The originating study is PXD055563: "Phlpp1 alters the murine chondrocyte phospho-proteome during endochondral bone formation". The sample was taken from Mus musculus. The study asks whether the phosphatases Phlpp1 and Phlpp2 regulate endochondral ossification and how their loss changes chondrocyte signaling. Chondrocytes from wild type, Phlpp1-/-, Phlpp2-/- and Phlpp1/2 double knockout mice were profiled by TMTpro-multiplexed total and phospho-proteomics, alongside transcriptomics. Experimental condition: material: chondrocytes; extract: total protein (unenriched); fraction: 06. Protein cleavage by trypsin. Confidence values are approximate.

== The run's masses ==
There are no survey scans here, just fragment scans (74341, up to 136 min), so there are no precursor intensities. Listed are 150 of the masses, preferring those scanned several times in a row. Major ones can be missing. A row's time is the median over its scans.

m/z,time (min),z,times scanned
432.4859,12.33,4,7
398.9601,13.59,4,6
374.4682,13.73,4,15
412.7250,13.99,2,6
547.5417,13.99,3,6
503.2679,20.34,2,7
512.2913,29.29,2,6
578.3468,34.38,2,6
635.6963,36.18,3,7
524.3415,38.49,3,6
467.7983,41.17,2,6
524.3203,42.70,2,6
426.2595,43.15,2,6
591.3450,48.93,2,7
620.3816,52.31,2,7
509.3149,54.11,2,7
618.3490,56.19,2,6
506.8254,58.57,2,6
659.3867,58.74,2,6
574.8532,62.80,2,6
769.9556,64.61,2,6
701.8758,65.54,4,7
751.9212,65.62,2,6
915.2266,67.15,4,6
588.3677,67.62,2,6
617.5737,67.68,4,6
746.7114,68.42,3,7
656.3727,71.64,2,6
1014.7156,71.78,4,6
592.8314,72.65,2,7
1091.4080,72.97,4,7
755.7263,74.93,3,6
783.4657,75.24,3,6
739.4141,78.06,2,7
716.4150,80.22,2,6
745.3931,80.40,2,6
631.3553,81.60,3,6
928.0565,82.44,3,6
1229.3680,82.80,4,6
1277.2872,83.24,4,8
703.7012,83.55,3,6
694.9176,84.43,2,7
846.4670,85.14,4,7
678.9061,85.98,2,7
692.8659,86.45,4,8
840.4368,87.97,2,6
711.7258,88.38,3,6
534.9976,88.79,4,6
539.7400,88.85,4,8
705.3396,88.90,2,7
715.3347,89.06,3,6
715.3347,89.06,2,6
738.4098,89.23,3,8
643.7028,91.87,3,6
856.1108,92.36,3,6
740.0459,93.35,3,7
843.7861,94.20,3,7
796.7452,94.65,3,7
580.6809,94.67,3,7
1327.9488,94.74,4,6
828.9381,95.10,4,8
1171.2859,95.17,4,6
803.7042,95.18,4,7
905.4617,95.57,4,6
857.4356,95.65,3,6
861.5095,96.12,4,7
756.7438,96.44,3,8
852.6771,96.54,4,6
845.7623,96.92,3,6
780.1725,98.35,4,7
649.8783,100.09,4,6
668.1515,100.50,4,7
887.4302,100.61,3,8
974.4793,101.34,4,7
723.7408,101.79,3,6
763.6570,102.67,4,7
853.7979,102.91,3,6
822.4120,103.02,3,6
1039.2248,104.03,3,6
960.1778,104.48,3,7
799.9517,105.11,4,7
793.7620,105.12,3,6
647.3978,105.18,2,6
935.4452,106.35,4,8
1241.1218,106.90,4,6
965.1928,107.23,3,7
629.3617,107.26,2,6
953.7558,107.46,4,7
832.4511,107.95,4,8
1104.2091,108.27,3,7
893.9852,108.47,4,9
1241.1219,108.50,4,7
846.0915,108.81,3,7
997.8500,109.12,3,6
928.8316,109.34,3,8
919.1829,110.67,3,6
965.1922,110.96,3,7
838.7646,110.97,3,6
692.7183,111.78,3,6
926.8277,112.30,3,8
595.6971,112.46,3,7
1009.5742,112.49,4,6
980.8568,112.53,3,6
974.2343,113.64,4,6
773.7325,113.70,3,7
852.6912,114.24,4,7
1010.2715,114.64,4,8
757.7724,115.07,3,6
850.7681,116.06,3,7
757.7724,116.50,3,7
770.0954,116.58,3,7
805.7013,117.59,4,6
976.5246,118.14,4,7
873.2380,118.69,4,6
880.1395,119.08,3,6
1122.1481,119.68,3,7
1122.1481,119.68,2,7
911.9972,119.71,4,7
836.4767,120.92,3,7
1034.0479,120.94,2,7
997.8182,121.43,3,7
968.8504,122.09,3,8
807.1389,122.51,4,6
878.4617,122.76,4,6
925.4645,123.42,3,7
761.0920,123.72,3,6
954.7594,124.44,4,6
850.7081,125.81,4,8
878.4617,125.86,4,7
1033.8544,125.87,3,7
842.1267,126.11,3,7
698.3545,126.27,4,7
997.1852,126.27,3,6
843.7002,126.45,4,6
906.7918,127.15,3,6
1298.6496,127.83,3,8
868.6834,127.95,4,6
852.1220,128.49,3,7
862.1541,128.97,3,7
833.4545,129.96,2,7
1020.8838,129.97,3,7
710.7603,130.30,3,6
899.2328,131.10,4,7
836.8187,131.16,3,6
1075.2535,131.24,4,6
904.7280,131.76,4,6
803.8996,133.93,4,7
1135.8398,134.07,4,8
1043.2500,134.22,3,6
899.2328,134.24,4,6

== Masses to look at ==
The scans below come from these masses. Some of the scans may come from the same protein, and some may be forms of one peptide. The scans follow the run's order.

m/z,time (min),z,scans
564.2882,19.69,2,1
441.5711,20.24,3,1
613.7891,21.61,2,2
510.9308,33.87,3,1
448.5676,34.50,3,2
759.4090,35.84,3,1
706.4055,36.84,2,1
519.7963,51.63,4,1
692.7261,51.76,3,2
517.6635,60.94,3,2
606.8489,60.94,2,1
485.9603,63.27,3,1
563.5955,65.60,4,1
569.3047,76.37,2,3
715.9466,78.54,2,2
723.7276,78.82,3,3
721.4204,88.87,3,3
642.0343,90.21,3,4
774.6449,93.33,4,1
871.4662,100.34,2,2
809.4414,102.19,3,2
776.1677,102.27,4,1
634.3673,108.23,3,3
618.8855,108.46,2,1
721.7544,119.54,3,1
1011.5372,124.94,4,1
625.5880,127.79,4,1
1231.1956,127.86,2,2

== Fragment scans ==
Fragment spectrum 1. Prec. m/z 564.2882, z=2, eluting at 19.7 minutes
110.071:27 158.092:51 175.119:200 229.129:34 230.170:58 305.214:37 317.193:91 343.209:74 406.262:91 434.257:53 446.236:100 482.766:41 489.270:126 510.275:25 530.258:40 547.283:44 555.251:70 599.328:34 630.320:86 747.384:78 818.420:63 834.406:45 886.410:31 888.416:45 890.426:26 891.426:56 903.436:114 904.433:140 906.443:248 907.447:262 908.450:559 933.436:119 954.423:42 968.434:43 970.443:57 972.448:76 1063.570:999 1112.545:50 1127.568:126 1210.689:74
Annotated peaks: y(1) (175.119); y(3) (317.193); y(4) (446.236); y(5) (547.283); b(1) (434.257); y(1)-NH3 (158.092); y(2)-NH3 (229.129); y(5)-NH3 (530.258); y(6)-CH4SO (630.320); b(4)-CH4SO (747.384); b(5)-CH4SO (818.420); a(1) (406.262); precursor (1127.568); intact tag (305.214)
Proposed sequence: (tmtpro)-EM(ox)TEAAR
Estimated confidence: 0.99
Source protein: Activating signal cointegrator 1 complex subunit 3 (Ascc3, E9PZJ8)

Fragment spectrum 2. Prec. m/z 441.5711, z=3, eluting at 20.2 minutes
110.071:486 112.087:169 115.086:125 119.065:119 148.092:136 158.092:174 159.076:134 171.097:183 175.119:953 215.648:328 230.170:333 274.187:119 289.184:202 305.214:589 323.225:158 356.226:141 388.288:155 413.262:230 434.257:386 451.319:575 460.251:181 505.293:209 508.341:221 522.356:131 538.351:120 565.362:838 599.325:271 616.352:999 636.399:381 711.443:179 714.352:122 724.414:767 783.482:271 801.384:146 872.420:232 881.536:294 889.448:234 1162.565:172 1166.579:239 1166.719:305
Annotated peaks: y(1) (175.119); y(3)(2+) (215.648); y(5) (616.352); y(8) (889.448); b(1) (434.257); b(2) (505.293); y(1)-NH3 (158.092); y(3)-NH3 (413.262); y(5)-NH3 (599.325); y(6)-NH3 (714.352); y(7)-NH3 (801.384); y(8)-NH3 (872.420); Imm-R-NH3 (112.087); intact tag (305.214)
Proposed sequence: (tmtpro)-EASDGEVRR
Estimated confidence: 0.99
Source protein: DnaJ homolog subfamily C member 9 (Dnajc9, Q91WN1)

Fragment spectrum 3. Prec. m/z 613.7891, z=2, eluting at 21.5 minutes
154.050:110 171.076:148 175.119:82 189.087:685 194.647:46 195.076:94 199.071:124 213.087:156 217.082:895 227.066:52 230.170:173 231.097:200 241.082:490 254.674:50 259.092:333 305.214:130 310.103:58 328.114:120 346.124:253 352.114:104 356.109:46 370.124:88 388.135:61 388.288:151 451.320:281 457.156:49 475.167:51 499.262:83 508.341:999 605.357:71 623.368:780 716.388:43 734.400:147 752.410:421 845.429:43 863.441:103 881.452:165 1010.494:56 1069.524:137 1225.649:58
Annotated peaks: y(1) (451.320); y(2) (508.341); y(3) (623.368); y(4) (752.410); y(5) (881.452); y(6) (1010.494); b(2) (217.082); b(3) (346.124); b(4) (475.167); y(3)-H2O (605.357); y(4)-H2O (734.400); y(5)-H2O (863.441); b(2)-H2O (199.071); b(3)-H2O (328.114); b(4)-H2O (457.156); a(2) (189.087); int(EE-CO) (231.097); int(EE-H2O) (241.082); int(EE) (259.092); int(EEE-H2O) (370.124); int(EEE) (388.135); intact tag (305.214)
Proposed sequence: SEEEEDGK(tmtpro)
Estimated confidence: 0.99
Source protein: DNA topoisomerase 1 (Top1, Q04750)

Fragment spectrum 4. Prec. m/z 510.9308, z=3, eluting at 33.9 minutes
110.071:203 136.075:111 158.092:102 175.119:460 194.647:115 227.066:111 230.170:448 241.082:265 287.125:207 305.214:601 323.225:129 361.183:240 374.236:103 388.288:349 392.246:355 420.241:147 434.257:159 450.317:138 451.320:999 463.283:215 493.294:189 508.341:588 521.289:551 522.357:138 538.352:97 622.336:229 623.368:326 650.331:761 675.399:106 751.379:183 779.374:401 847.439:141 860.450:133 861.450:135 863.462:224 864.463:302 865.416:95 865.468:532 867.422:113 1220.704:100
Relative to scan 3, the neutral mass is about 304.21 Da heavier. The peaks in common include scan 3's y(1), y(2) and y(3). Shifted by that mass: scan 3's b(2) to 521.289, b(3) to 650.331, b(4) to 779.374.
Annotated peaks: y(1) (451.320); y(2) (508.341); y(3) (623.368); b(1) (392.246); b(2) (521.289); b(3) (650.331); b(4) (779.374); a(2) (493.294); a(3) (622.336); a(4) (751.379); intact tag (305.214)
Proposed sequence: (tmtpro)-SEEEEDGK(tmtpro)
Estimated confidence: 0.99
Source protein: DNA topoisomerase 1 (Top1, Q04750)

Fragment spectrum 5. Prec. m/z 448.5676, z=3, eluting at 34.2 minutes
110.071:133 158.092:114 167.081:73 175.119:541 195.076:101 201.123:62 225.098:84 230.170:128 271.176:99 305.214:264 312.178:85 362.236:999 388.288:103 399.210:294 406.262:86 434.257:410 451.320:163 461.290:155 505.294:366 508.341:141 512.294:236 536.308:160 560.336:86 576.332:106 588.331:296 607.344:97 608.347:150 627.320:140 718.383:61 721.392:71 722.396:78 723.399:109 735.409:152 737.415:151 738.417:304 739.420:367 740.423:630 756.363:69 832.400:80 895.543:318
Annotated peaks: y(1) (175.119); y(2) (312.178); y(3) (399.210); y(4) (512.294); y(5) (627.320); y(6) (756.363); b(1) (362.236); b(3) (588.331); b(5) (832.400); y(1)-NH3 (158.092); a(3) (560.336); Imm-H (110.071); intact tag (305.214)
Proposed sequence: (tmtpro)-GPEEDLSHR
Estimated confidence: 0.99
Source protein: Putative divalent cation/proton antiporter TMEM165 (Tmem165, P52875)

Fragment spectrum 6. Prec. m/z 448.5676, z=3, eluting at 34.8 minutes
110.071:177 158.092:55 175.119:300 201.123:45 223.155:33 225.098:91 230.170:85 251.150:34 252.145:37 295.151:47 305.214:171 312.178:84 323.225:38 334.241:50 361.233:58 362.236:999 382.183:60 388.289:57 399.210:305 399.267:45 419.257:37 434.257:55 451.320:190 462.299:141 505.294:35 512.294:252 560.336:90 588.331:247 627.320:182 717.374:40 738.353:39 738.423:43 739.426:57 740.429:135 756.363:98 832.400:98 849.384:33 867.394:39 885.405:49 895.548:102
Same precursor as scan 5. The peaks in common include scan 5's b(3), b(5), y(1), y(2), y(3), y(4), y(5) and y(6).
Annotated peaks: y(1) (175.119); y(2) (312.178); y(3) (399.210); y(4) (512.294); y(5) (627.320); y(6) (756.363); y(7) (885.405); b(1) (362.236); b(3) (588.331); b(4) (717.374); b(5) (832.400); y(1)-NH3 (158.092); y(2)-NH3 (295.151); y(3)-NH3 (382.183); y(6)-H2O (738.353); y(7)-H2O (867.394); a(1) (334.241); a(3) (560.336); int(LS) (201.123); int(SH) (225.098); Imm-H (110.071); intact tag (305.214)
Proposed sequence: (tmtpro)-GPEEDLSHR
Estimated confidence: 0.99
Source protein: Putative divalent cation/proton antiporter TMEM165 (Tmem165, P52875)

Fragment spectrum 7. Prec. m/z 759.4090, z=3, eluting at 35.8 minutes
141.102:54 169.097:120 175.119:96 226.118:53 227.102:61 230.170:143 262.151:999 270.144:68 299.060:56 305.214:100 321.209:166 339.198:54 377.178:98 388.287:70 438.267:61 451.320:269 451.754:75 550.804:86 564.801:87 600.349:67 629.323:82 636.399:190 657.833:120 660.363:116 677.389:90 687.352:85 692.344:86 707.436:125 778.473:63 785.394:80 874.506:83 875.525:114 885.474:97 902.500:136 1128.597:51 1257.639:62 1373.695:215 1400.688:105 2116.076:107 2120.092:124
Annotated peaks: y(1) (451.320); y(3) (636.399); y(4) (707.436); y(5) (778.473); y(6) (875.525); y(6)(2+) (438.267); b(3) (677.389); b(3)(2+) (339.198); b(5) (902.500); b(5)(2+) (451.754); b(7) (1128.597); b(7)(2+) (564.801); b(8) (1257.639); b(8)(2+) (629.323); b(9)(2+) (657.833); b(12)(2+) (785.394); b(3)-NH3 (660.363); b(5)-NH3 (885.474); b(10)-H2O(2+) (692.344); a(5) (874.506); intact tag (305.214)
Proposed sequence: (tmtpro)-RSEPQPEEGSPAAGQK(tmtpro)
Estimated confidence: 0.99
Source protein: DNA (cytosine-5)-methyltransferase 3A (Dnmt3a, O88508)

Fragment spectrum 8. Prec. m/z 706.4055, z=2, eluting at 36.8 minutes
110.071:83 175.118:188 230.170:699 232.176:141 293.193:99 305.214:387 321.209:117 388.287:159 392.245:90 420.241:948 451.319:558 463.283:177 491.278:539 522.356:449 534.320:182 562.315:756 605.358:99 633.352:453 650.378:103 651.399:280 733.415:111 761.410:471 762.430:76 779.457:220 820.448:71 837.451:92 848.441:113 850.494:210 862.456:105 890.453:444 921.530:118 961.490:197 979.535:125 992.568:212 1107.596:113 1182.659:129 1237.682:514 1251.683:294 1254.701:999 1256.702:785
Annotated peaks: y(1) (451.319); y(2) (522.356); y(3) (651.399); y(4) (779.457); y(5) (850.494); y(6) (921.530); y(7) (992.568); b(1) (420.241); b(2) (491.278); b(3) (562.315); b(4) (633.352); b(5) (761.410); b(6) (890.453); b(7) (961.490); y(4)-NH3 (762.430); a(1) (392.245); a(2) (463.283); a(3) (534.320); a(4) (605.358); a(5) (733.415); a(6) (862.456); intact tag (305.214)
Proposed sequence: (tmtpro)-DAAAQEAK(tmtpro)
Estimated confidence: 0.99
Source protein: Pre-mRNA-splicing factor ATP-dependent RNA helicase DHX16 (Dhx16, Q921Y1)

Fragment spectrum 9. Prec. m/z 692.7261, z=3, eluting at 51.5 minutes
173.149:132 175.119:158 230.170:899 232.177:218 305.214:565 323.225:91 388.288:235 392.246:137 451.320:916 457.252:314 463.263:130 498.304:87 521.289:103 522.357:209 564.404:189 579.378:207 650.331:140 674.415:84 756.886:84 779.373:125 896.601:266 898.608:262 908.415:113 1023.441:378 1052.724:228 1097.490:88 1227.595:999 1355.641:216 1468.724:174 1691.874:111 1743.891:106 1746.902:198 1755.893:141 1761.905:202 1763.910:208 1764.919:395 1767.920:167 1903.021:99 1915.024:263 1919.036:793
Against scan 4, the neutral mass is about 545.39 Da heavier. The peaks in common include that scan's b(1), b(2), b(3), b(4) and y(1).
Annotated peaks: y(1) (451.320); y(2) (564.404); b(1) (392.246); b(2) (521.289); b(3) (650.331); b(4) (779.373); b(5) (908.415); b(6) (1023.441); b(8)(2+) (756.886); intact tag (305.214)
Proposed sequence: (tmtpro)-SEEEEDGK(tmtpro)LK(tmtpro)
Estimated confidence: 0.99
Source protein: DNA topoisomerase 1 (Top1, Q04750)

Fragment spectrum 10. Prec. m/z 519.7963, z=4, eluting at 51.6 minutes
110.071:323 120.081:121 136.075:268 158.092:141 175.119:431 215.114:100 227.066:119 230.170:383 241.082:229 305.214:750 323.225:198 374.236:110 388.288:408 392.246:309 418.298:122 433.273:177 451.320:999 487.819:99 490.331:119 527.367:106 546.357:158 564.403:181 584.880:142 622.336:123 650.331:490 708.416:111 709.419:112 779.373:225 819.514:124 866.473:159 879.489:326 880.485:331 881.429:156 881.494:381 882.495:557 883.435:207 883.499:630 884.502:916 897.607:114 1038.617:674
Same neutral mass as scan 9, in a different charge state and at about the same time. Recurring here: scan 9's b(1), b(3), b(4), y(1) and y(2).
Annotated peaks: y(1) (451.320); y(2) (564.403); y(4)(2+) (527.367); y(5)(2+) (584.880); y(6)(3+) (433.273); b(1) (392.246); b(3) (650.331); b(4) (779.373); a(3) (622.336); intact tag (305.214)
Proposed sequence: (tmtpro)-SEEEEDGK(tmtpro)LK(tmtpro)
Estimated confidence: 0.99
Source protein: DNA topoisomerase 1 (Top1, Q04750)

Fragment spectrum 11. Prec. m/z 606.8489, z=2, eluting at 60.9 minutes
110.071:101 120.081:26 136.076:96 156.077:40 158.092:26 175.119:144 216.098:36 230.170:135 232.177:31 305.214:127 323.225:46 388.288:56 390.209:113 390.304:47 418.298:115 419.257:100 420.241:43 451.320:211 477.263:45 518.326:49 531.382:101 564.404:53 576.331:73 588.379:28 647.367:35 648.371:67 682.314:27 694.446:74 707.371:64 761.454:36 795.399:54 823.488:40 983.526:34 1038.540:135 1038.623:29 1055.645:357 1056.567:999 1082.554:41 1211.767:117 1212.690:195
Annotated peaks: y(1) (175.119); y(3) (390.209); y(5) (682.314); y(6) (795.399); b(1) (418.298); b(2) (531.382); b(3) (694.446); b(4) (823.488); y(1)-NH3 (158.092); a(1) (390.304); precursor (1212.690); Imm-Y (136.076); intact tag (305.214)
Proposed sequence: (tmtpro)-ILYESQR
Estimated confidence: 0.99
Source protein: 2-oxoisovalerate dehydrogenase subunit alpha, mitochondrial (Bckdha, P50136)

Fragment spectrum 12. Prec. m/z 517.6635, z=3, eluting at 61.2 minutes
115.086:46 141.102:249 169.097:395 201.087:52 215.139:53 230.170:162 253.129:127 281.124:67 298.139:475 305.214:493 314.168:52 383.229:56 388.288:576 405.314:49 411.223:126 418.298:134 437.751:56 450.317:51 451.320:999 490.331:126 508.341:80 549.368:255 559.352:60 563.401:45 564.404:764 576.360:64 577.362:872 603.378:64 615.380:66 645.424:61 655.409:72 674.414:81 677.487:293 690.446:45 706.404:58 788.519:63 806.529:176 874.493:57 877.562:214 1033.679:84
Annotated peaks: y(1) (451.320); y(2) (564.404); y(3) (677.487); y(4) (806.529); y(5) (877.562); b(3) (577.362); b(4) (674.414); b(6) (874.493); b(6)(2+) (437.751); y(4)-H2O (788.519); b(3)-H2O (559.352); a(3) (549.368); int(PA-CO) (141.102); int(PA) (169.097); int(AE) (201.087); int(PAE) (298.139); int(AEL) (314.168); int(PAEL) (411.223); int(GK(tmtpro)) (490.331); intact tag (305.214)
Proposed sequence: SGK(tmtpro)PAELLK(tmtpro)
Estimated confidence: 0.99
Source protein: Transketolase (Tkt, P40142)

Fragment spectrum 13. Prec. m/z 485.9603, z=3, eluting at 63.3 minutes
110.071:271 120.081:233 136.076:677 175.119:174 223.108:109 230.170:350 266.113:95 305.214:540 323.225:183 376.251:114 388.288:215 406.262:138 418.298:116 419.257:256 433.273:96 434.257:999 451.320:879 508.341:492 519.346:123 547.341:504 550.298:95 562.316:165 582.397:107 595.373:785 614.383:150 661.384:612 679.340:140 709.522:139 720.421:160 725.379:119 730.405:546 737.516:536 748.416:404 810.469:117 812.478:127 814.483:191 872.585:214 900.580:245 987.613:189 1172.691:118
Annotated peaks: y(1) (451.320); y(2) (508.341); y(3) (595.373); b(1) (434.257); b(2) (547.341); b(3) (661.384); b(4) (748.416); b(4)-H2O (730.405); a(1) (406.262); a(2) (519.346); a(4) (720.421); intact tag (305.214)
Proposed sequence: (tmtpro)-EINSLSGK(tmtpro)
Estimated confidence: 0.98
Source protein: Coiled-coil domain-containing protein 22 (Ccdc22, Q9JIG7)

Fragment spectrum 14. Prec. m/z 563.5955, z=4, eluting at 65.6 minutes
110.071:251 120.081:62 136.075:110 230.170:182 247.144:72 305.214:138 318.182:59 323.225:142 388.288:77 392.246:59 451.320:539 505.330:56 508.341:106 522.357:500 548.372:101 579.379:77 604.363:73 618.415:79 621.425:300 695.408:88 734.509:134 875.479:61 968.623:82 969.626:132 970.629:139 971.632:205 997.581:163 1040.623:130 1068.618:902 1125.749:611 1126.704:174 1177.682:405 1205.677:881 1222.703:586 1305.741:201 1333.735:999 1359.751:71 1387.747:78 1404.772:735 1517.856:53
Annotated peaks: -
Proposed sequence: not identified

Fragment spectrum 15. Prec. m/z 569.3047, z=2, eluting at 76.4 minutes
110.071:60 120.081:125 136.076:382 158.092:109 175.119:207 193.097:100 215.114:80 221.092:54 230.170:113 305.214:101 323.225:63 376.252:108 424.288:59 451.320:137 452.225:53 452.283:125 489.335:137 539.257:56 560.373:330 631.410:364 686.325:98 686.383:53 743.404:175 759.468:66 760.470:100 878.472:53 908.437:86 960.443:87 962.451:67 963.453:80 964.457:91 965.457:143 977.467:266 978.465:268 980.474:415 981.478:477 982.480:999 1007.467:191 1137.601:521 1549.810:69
Annotated peaks: y(1) (175.119); y(4) (452.225); y(5) (539.257); y(6) (686.325); b(1) (452.283); b(3) (686.383); b(4) (743.404); y(1)-NH3 (158.092); y(2)-NH3 (215.114); a(1) (424.288); precursor (1137.601); Imm-F (120.081); Imm-Y (136.076); intact tag (305.214)
Proposed sequence: (tmtpro)-FFSGYGR
Estimated confidence: 0.99
Source protein: Serine/arginine-rich splicing factor 6 (Srsf6, Q3TWW8)

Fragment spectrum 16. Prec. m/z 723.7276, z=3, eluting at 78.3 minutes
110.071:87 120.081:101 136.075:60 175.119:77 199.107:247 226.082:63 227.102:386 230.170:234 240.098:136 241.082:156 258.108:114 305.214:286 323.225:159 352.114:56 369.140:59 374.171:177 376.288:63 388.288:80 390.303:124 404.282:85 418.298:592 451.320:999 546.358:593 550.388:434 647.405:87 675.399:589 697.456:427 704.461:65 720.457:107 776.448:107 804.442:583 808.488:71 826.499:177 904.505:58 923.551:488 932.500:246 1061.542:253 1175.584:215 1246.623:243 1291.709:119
Annotated peaks: y(1) (451.320); y(2) (550.388); y(3) (697.456); y(4) (826.499); y(5) (923.551); b(1) (418.298); b(2) (546.358); b(3) (675.399); b(4) (804.442); b(5) (932.500); b(6) (1061.542); b(7) (1175.584); b(8) (1246.623); y(4)-H2O (808.488); a(1) (390.303); a(3) (647.405); a(4) (776.448); a(5) (904.505); int(PE-CO) (199.107); int(PE) (227.102); int(QE-H2O) (240.098); int(QE) (258.108); int(PEF) (374.171); Imm-F (120.081); intact tag (305.214)
Proposed sequence: (tmtpro)-LQEEQENAPEFVK(tmtpro)
Estimated confidence: 0.99
Source protein: Protein FAM107B (Fam107b, Q3TGF2)

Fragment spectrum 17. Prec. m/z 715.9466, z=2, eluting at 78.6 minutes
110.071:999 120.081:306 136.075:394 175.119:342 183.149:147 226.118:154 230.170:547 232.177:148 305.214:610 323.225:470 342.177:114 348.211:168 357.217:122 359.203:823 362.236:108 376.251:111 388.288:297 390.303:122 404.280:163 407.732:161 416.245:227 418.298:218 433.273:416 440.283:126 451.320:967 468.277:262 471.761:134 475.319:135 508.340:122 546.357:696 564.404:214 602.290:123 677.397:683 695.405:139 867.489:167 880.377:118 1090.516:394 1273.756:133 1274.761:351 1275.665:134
Annotated peaks: y(1) (451.320); y(2) (564.404); b(1) (468.277); b(3) (695.405); b(5) (867.489); b(3)-H2O (677.397); a(1) (440.283); Imm-Y (136.075); intact tag (305.214)
Proposed sequence: (tmtpro)-YLNATLK(tmtpro)
Estimated confidence: 0.95
Source protein: Activating signal cointegrator 1 complex subunit 3 (Ascc3, E9PZJ8)
Another precursor seems to contribute: (tmtpro)-QLMHQLPIYDQDPSR/3 at m/z 715.71, with y(1) (175.119); y(3) (359.203); b(2) (546.357); y(5) (602.290); y(7) (880.377); y(9) (1090.516)

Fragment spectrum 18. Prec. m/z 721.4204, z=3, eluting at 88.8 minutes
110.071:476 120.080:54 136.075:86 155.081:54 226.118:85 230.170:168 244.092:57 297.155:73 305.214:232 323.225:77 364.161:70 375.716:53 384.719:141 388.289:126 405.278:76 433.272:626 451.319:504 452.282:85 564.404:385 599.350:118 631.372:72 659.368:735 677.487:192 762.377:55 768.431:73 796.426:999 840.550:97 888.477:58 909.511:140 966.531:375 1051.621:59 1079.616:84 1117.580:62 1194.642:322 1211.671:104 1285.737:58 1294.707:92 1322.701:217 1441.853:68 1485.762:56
Annotated peaks: y(1) (451.319); y(2) (564.404); y(3) (677.487); y(4) (840.550); b(1) (433.272); b(3) (659.368); b(4) (796.426); b(5) (909.511); b(6) (966.531); b(7) (1079.616); b(8) (1194.642); b(9) (1322.701); b(10) (1485.762); a(1) (405.278); a(3) (631.372); a(4) (768.431); a(7) (1051.621); a(9) (1294.707); int(DQ) (244.092); int(PEH) (364.161); Imm-H (110.071); Imm-Y (136.075); intact tag (305.214)
Proposed sequence: (tmtpro)-QPEHLGLDQYIIK(tmtpro)
Estimated confidence: 0.99
Source protein: Calcium uptake protein 1, mitochondrial (Micu1, Q8VCX5)

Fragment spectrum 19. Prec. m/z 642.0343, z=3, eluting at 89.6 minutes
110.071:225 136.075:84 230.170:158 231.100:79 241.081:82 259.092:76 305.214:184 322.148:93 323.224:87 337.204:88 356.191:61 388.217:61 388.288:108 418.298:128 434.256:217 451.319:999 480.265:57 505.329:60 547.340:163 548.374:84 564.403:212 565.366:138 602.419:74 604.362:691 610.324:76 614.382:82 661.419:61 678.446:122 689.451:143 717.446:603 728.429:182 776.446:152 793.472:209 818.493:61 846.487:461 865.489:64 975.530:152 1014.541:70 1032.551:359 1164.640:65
Annotated peaks: y(1) (451.319); y(2) (564.403); y(3) (678.446); y(4) (793.472); b(1) (434.256); b(2) (547.340); b(3) (604.362); b(4) (717.446); b(5) (846.487); b(6) (975.530); b(7) (1032.551); y(3)-NH3 (661.419); y(4)-NH3 (776.446); b(7)-H2O (1014.541); a(4) (689.451); a(5) (818.493); int(EE-H2O) (241.081); int(EE) (259.092); intact tag (305.214)
Proposed sequence: (tmtpro)-ELGLEEGVDNLK(tmtpro)
Estimated confidence: 0.99
Source protein: DnaJ homolog subfamily C member 9 (Dnajc9, Q91WN1)

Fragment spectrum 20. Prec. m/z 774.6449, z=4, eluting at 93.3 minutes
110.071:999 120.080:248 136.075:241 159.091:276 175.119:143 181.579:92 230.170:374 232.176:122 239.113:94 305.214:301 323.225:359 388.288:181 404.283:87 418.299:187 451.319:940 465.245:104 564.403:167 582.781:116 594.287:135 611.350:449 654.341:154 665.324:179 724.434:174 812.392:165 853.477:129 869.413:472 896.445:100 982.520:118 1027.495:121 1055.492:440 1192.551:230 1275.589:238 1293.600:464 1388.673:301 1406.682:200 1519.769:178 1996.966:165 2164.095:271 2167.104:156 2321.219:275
Annotated peaks: y(1) (451.319); y(2) (611.350); y(3) (724.434); y(4) (853.477); y(5) (982.520); b(1) (465.245); b(2) (594.287); b(3) (665.324); b(4) (812.392); b(5) (869.413); b(6) (1055.492); b(7) (1192.551); b(8) (1293.600); b(9) (1406.682); b(10) (1519.769); b(8)-H2O (1275.589); b(9)-H2O (1388.673); b(15)-H2O (1996.966); a(6) (1027.495); int(HT) (239.113); Imm-H (110.071); Imm-F (120.080); Imm-W (159.091); intact tag (305.214)
Proposed sequence: (tmtpro)-C(cam)EAFGWHTIIVDGHSVEELC(cam)K(tmtpro)
Estimated confidence: 0.99
Source protein: Transketolase (Tkt, P40142)

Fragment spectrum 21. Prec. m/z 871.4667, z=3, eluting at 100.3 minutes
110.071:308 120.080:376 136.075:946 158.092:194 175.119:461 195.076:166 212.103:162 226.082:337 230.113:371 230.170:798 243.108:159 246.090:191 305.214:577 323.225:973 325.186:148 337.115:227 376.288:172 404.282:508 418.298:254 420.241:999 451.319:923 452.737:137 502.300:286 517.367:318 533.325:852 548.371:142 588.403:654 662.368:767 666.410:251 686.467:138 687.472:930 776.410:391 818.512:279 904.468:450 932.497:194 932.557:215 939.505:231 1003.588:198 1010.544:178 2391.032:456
Annotated peaks: y(1) (451.319); y(3) (666.410); y(6) (939.505); y(7) (1010.544); b(1) (404.282); b(2) (517.367); b(3) (588.403); b(4) (687.472); b(5) (818.512); b(6) (932.557); b(7) (1003.588); a(1) (376.288); intact tag (305.214)
Proposed sequence: (tmtpro)-VIAVMNAVEENQASGESQK(tmtpro)
Estimated confidence: 0.99
Source protein: DNA (cytosine-5)-methyltransferase 3A (Dnmt3a, O88508)

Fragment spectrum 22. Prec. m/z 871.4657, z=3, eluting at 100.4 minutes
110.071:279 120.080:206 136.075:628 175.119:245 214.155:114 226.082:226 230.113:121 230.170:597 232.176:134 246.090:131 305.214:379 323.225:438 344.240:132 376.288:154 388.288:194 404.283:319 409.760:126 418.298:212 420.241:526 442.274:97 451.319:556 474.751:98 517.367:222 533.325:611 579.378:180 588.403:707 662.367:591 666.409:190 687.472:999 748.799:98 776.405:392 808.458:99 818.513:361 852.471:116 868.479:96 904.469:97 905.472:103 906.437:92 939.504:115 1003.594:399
The same precursor as scan 21 and at about the same time. Recurring here: scan 21's b(2), b(3), b(4), b(5), b(7), y(1), y(3) and y(6).
Annotated peaks: y(1) (451.319); y(2) (579.378); y(3) (666.409); y(5) (852.471); y(6) (939.504); b(1) (404.283); b(2) (517.367); b(3) (588.403); b(4) (687.472); b(5) (818.513); b(7) (1003.594); a(1) (376.288); intact tag (305.214)
Proposed sequence: (tmtpro)-VIAVMNAVEENQASGESQK(tmtpro)
Estimated confidence: 0.99
Source protein: DNA (cytosine-5)-methyltransferase 3A (Dnmt3a, O88508)

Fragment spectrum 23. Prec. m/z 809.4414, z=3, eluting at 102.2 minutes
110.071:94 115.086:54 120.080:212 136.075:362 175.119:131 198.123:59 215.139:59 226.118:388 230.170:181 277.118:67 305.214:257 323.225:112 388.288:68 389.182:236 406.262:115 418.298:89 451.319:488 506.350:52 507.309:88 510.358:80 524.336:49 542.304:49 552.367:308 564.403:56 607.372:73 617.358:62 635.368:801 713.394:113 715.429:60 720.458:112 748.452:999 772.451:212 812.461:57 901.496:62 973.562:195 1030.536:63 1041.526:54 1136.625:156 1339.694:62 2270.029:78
Annotated peaks: y(1) (451.319); y(2) (552.367); y(3) (715.429); y(4) (772.451); y(5) (901.496); y(6) (1030.536); b(1) (406.262); b(2) (507.309); b(3) (635.368); b(4) (748.452); b(6) (973.562); b(7) (1136.625); b(3)-H2O (617.358); a(3) (607.372); a(4) (720.458); int(PQ-CO) (198.123); int(PQ) (226.118); int(FE) (277.118); int(PQY) (389.182); Imm-F (120.080); Imm-Y (136.075); intact tag (305.214)
Proposed sequence: (tmtpro)-TTQIPQYLFEEGYTK(tmtpro)
Estimated confidence: 0.99
Source protein: Pre-mRNA-splicing factor ATP-dependent RNA helicase DHX16 (Dhx16, Q921Y1)

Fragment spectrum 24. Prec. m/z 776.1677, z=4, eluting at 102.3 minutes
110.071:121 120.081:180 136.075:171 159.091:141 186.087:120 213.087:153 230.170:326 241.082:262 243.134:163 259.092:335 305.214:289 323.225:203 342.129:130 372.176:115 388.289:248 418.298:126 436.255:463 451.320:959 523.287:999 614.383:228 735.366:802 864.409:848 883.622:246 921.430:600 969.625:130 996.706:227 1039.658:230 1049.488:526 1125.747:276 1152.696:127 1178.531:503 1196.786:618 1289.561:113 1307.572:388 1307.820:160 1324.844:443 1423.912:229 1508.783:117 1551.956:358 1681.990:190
Annotated peaks: y(1) (451.320); y(2) (883.622); y(3) (996.706); y(4) (1125.747); y(5) (1196.786); y(6) (1324.844); y(7) (1423.912); y(9) (1681.990); b(1) (436.255); b(2) (523.287); b(4) (735.366); b(5) (864.409); b(6) (921.430); b(7) (1049.488); b(8) (1178.531); b(9) (1307.572); y(6)-NH3 (1307.820); b(9)-H2O (1289.561); int(GQ) (186.087); int(PD) (213.087); int(EE-H2O) (241.082); int(EL) (243.134); int(EE) (259.092); int(PDE) (342.129); int(EEL) (372.176); intact tag (305.214)
Proposed sequence: (tmtpro)-MSPDEGQEELEEVQAELK(tmtpro)K(tmtpro)
Estimated confidence: 0.99
Source protein: Putative divalent cation/proton antiporter TMEM165 (Tmem165, P52875)

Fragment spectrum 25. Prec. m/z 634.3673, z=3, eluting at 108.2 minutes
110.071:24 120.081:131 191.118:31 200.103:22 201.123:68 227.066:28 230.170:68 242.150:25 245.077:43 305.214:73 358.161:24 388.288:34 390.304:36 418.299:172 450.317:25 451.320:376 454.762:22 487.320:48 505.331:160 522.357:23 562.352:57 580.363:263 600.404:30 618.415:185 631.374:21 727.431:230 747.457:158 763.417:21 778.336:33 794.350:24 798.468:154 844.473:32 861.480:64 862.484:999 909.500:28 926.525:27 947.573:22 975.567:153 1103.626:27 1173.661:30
Annotated peaks: y(1) (451.320); y(2) (580.363); y(3) (727.431); y(4) (798.468); y(5) (926.525); b(1) (418.299); b(2) (505.331); b(3) (618.415); b(4) (747.457); b(5) (862.484); b(6) (975.567); b(7) (1103.626); y(2)-H2O (562.352); y(5)-NH3 (909.500); y(5)-H2O(2+) (454.762); b(2)-H2O (487.320); b(3)-H2O (600.404); b(5)-H2O (844.473); a(1) (390.304); a(6) (947.573); int(QA) (200.103); int(SL) (201.123); int(ED-H2O) (227.066); int(IQ) (242.150); int(ED) (245.077); int(LED) (358.161); Imm-F (120.081); intact tag (305.214)
Proposed sequence: (tmtpro)-ISLEDIQAFEK(tmtpro)
Estimated confidence: 0.99
Source protein: DnaJ homolog subfamily C member 9 (Dnajc9, Q91WN1)

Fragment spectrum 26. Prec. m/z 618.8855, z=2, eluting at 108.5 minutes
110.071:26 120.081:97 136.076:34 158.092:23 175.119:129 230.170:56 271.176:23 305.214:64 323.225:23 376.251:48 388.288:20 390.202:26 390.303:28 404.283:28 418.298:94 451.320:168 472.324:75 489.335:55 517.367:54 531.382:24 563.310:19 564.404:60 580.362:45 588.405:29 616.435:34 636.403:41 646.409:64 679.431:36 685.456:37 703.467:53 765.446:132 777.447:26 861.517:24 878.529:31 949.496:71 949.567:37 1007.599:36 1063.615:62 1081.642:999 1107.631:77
Annotated peaks: y(1) (175.119); y(4) (472.324); y(7) (861.517); b(1) (376.251); b(2) (489.335); b(3) (636.403); b(4) (765.446); b(5) (878.529); b(6) (949.567); y(1)-NH3 (158.092); y(2)-NH3 (271.176); int(LFE) (390.202); Imm-F (120.081); intact tag (305.214)
Proposed sequence: (tmtpro)-ALFEIALR
Estimated confidence: 0.99
Source protein: Activating signal cointegrator 1 complex subunit 3 (Ascc3, E9PZJ8)

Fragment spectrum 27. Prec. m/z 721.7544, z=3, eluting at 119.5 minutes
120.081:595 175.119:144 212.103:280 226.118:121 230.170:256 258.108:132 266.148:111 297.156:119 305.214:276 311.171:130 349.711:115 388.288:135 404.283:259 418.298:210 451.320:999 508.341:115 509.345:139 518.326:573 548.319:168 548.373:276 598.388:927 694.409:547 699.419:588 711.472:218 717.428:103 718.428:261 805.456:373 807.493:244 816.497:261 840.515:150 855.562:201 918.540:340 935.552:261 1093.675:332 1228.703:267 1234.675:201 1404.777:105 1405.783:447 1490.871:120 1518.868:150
Annotated peaks: y(1) (175.119); y(4) (548.319); y(6) (718.428); y(7) (805.456); y(8) (918.540); y(11) (1228.703); b(1) (418.298); b(3) (694.409); b(4) (807.493); b(5) (935.552); y(4)-NH3(2+) (266.148); int(PNV) (311.171); Imm-F (120.081); intact tag (305.214)
Proposed sequence: (tmtpro)-LEFIQPNVISGIPIYR
Estimated confidence: 0.99
Source protein: 2-oxoisovalerate dehydrogenase subunit alpha, mitochondrial (Bckdha, P50136)

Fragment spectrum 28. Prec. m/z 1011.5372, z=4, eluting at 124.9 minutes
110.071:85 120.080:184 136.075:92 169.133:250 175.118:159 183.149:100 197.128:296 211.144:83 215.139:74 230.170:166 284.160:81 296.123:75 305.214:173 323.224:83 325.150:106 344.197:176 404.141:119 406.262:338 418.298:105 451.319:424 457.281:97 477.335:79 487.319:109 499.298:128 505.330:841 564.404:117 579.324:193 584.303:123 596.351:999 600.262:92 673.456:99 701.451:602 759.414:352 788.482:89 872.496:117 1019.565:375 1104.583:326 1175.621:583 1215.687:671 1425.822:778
Annotated peaks: y(1) (175.118); y(4) (499.298); y(5) (596.351); y(6) (759.414); y(7) (872.496); y(8) (1019.565); y(10) (1215.687); y(12) (1425.822); b(1) (406.262); b(2) (505.330); b(4) (701.451); b(5) (788.482); b(8) (1104.583); b(9) (1175.621); y(5)-NH3 (579.324); b(2)-H2O (487.319); a(2) (477.335); a(4) (673.456); int(VP-CO) (169.133); int(PL-CO) (183.149); int(VP) (197.128); int(PL) (211.144); int(TL) (215.139); int(PVS) (284.160); int(PVF) (344.197); int(SSND) (404.141); int(LPVF) (457.281); int(PSGTLQ) (584.303); int(PVSSND) (600.262); Imm-F (120.080); Imm-Y (136.075); intact tag (305.214)
Proposed sequence: (tmtpro)-TVPVSSNDAPSGTLQEAAALTSTDPLPVFLYPPVQR
Estimated confidence: 0.90
Source protein: Pogo transposable element with ZNF domain (Pogz, Q8BZH4)

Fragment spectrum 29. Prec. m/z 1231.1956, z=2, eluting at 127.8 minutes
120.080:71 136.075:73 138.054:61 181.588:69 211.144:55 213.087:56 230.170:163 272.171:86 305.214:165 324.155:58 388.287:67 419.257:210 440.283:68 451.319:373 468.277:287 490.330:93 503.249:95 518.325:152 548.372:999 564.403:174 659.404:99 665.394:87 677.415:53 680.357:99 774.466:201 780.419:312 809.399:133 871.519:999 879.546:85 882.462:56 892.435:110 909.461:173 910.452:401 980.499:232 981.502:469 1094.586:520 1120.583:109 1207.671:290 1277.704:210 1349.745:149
Annotated peaks: y(1) (451.319); y(2) (548.372); y(3) (677.415); y(4) (774.466); y(5) (871.519); b(1) (419.257); b(2) (518.325); b(3) (665.394); b(4) (780.419); b(5) (909.461); b(6) (980.499); b(9) (1277.704); y(3)-H2O (659.404); b(5)-NH3 (892.435); a(2) (490.330); int(EPP) (324.155); Imm-F (120.080); intact tag (305.214)
Proposed sequence: (tmtpro)-NVFDEAILAALEPPEPK(tmtpro)
Estimated confidence: 0.99
Source protein: Cell division control protein 42 homolog (Cdc42, P60766)

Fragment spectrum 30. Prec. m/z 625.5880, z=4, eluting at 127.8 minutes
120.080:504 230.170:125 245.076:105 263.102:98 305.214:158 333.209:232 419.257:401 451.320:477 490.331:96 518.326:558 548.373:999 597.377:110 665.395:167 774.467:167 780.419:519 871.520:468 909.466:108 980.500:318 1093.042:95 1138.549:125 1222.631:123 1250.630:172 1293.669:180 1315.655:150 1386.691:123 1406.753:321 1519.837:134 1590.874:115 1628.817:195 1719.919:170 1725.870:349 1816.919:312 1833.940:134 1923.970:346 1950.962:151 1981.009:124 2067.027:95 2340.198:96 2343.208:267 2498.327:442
Against scan 29, this peptide measures about 37.95 Da heavier. Recurring here: that scan's b(3), b(4), b(5), b(6), y(1), y(2), y(4) and y(5).
Annotated peaks: y(1) (451.320); y(2) (548.373); y(4) (774.467); y(5) (871.520); y(8) (1222.631); y(9) (1293.669); y(10) (1406.753); y(11) (1519.837); y(12) (1590.874); y(13) (1719.919); b(1) (419.257); b(2) (518.326); b(3) (665.395); b(4) (780.419); b(5) (909.466); b(6) (980.500); b(12) (1628.817); b(13) (1725.870); y(14)-H2O (1816.919); a(2) (490.331); int(DE) (245.076); int(FD) (263.102); Imm-F (120.080); intact tag (305.214)
Proposed sequence: (tmtpro)-NVFDEAILAALEPPEPK(tmtpro) with a calcium ion in place of two protons (+37.947 Da) (unlocalised)
Estimated confidence: 0.90
Source protein: Cell division control protein 42 homolog (Cdc42, P60766)

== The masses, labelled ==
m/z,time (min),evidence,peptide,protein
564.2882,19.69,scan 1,(tmtpro)-EM(ox)TEAAR,Ascc3
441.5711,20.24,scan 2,(tmtpro)-EASDGEVRR,Dnajc9
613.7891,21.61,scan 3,SEEEEDGK(tmtpro),Top1
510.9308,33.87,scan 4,(tmtpro)-SEEEEDGK(tmtpro),Top1
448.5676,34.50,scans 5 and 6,(tmtpro)-GPEEDLSHR,Tmem165
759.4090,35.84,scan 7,(tmtpro)-RSEPQPEEGSPAAGQK(tmtpro),Dnmt3a
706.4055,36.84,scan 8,(tmtpro)-DAAAQEAK(tmtpro),Dhx16
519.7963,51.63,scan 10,(tmtpro)-SEEEEDGK(tmtpro)LK(tmtpro),Top1
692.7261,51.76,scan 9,(tmtpro)-SEEEEDGK(tmtpro)LK(tmtpro),Top1
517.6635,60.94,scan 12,SGK(tmtpro)PAELLK(tmtpro),Tkt
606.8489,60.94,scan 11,(tmtpro)-ILYESQR,Bckdha
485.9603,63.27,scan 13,(tmtpro)-EINSLSGK(tmtpro),Ccdc22
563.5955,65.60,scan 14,unlabelled,-
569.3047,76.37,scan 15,(tmtpro)-FFSGYGR,Srsf6
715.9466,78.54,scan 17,(tmtpro)-YLNATLK(tmtpro),Ascc3
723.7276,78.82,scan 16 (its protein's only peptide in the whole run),(tmtpro)-LQEEQENAPEFVK(tmtpro),Fam107b (rests on one peptide)
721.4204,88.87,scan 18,(tmtpro)-QPEHLGLDQYIIK(tmtpro),Micu1
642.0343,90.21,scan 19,(tmtpro)-ELGLEEGVDNLK(tmtpro),Dnajc9
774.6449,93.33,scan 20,(tmtpro)-C(cam)EAFGWHTIIVDGHSVEELC(cam)K(tmtpro),Tkt
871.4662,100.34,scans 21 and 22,(tmtpro)-VIAVMNAVEENQASGESQK(tmtpro),Dnmt3a
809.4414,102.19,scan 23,(tmtpro)-TTQIPQYLFEEGYTK(tmtpro),Dhx16
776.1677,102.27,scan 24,(tmtpro)-MSPDEGQEELEEVQAELK(tmtpro)K(tmtpro),Tmem165
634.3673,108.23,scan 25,(tmtpro)-ISLEDIQAFEK(tmtpro),Dnajc9
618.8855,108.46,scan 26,(tmtpro)-ALFEIALR,Ascc3
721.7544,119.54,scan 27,(tmtpro)-LEFIQPNVISGIPIYR,Bckdha
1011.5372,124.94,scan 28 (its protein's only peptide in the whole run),(tmtpro)-TVPVSSNDAPSGTLQEAAALTSTDPLPVFLYPPVQR,Pogz (rests on one peptide)
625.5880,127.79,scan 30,(tmtpro)-NVFDEAILAALEPPEPK(tmtpro) with a calcium ion in place of two protons (+37.947 Da); the site is not settled,Cdc42
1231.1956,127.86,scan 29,(tmtpro)-NVFDEAILAALEPPEPK(tmtpro),Cdc42

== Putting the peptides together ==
- Scans 1, 17 and 26: 3 peptides of Activating signal cointegrator 1 complex subunit 3 (Ascc3, E9PZJ8). These scans cover residues 230-243 and 1093-1100 of its 2198 residues.
- Scans 2, 19 and 25: 3 peptides of DnaJ homolog subfamily C member 9 (Dnajc9, Q91WN1). These scans cover residues 25-33, 108-118 and 206-217 of its 259 residues.
- Scans 3, 4, 9 and 10: 2 peptides of DNA topoisomerase 1 (Top1, Q04750). These scans cover residues 167-176 of its 767 residues.
- Scans 5, 6 and 24: 2 peptides of Putative divalent cation/proton antiporter TMEM165 (Tmem165, P52875). These scans cover residues 34-42 and 181-199 of its 323 residues.
- Scans 7, 21 and 22: 2 peptides of DNA (cytosine-5)-methyltransferase 3A (Dnmt3a, O88508). These scans cover residues 93-108 and 216-234 of its 908 residues.
- Scans 8 and 23: 2 peptides of Pre-mRNA-splicing factor ATP-dependent RNA helicase DHX16 (Dhx16, Q921Y1). These scans cover residues 348-355 and 432-446 of its 1044 residues.
- Scans 11 and 27: 2 peptides of 2-oxoisovalerate dehydrogenase subunit alpha, mitochondrial (Bckdha, P50136). These scans cover residues 62-77 and 115-121 of its 442 residues.
- Scans 12 and 20: 2 peptides of Transketolase (Tkt, P40142). These scans cover residues 206-226 and 595-603 of its 623 residues.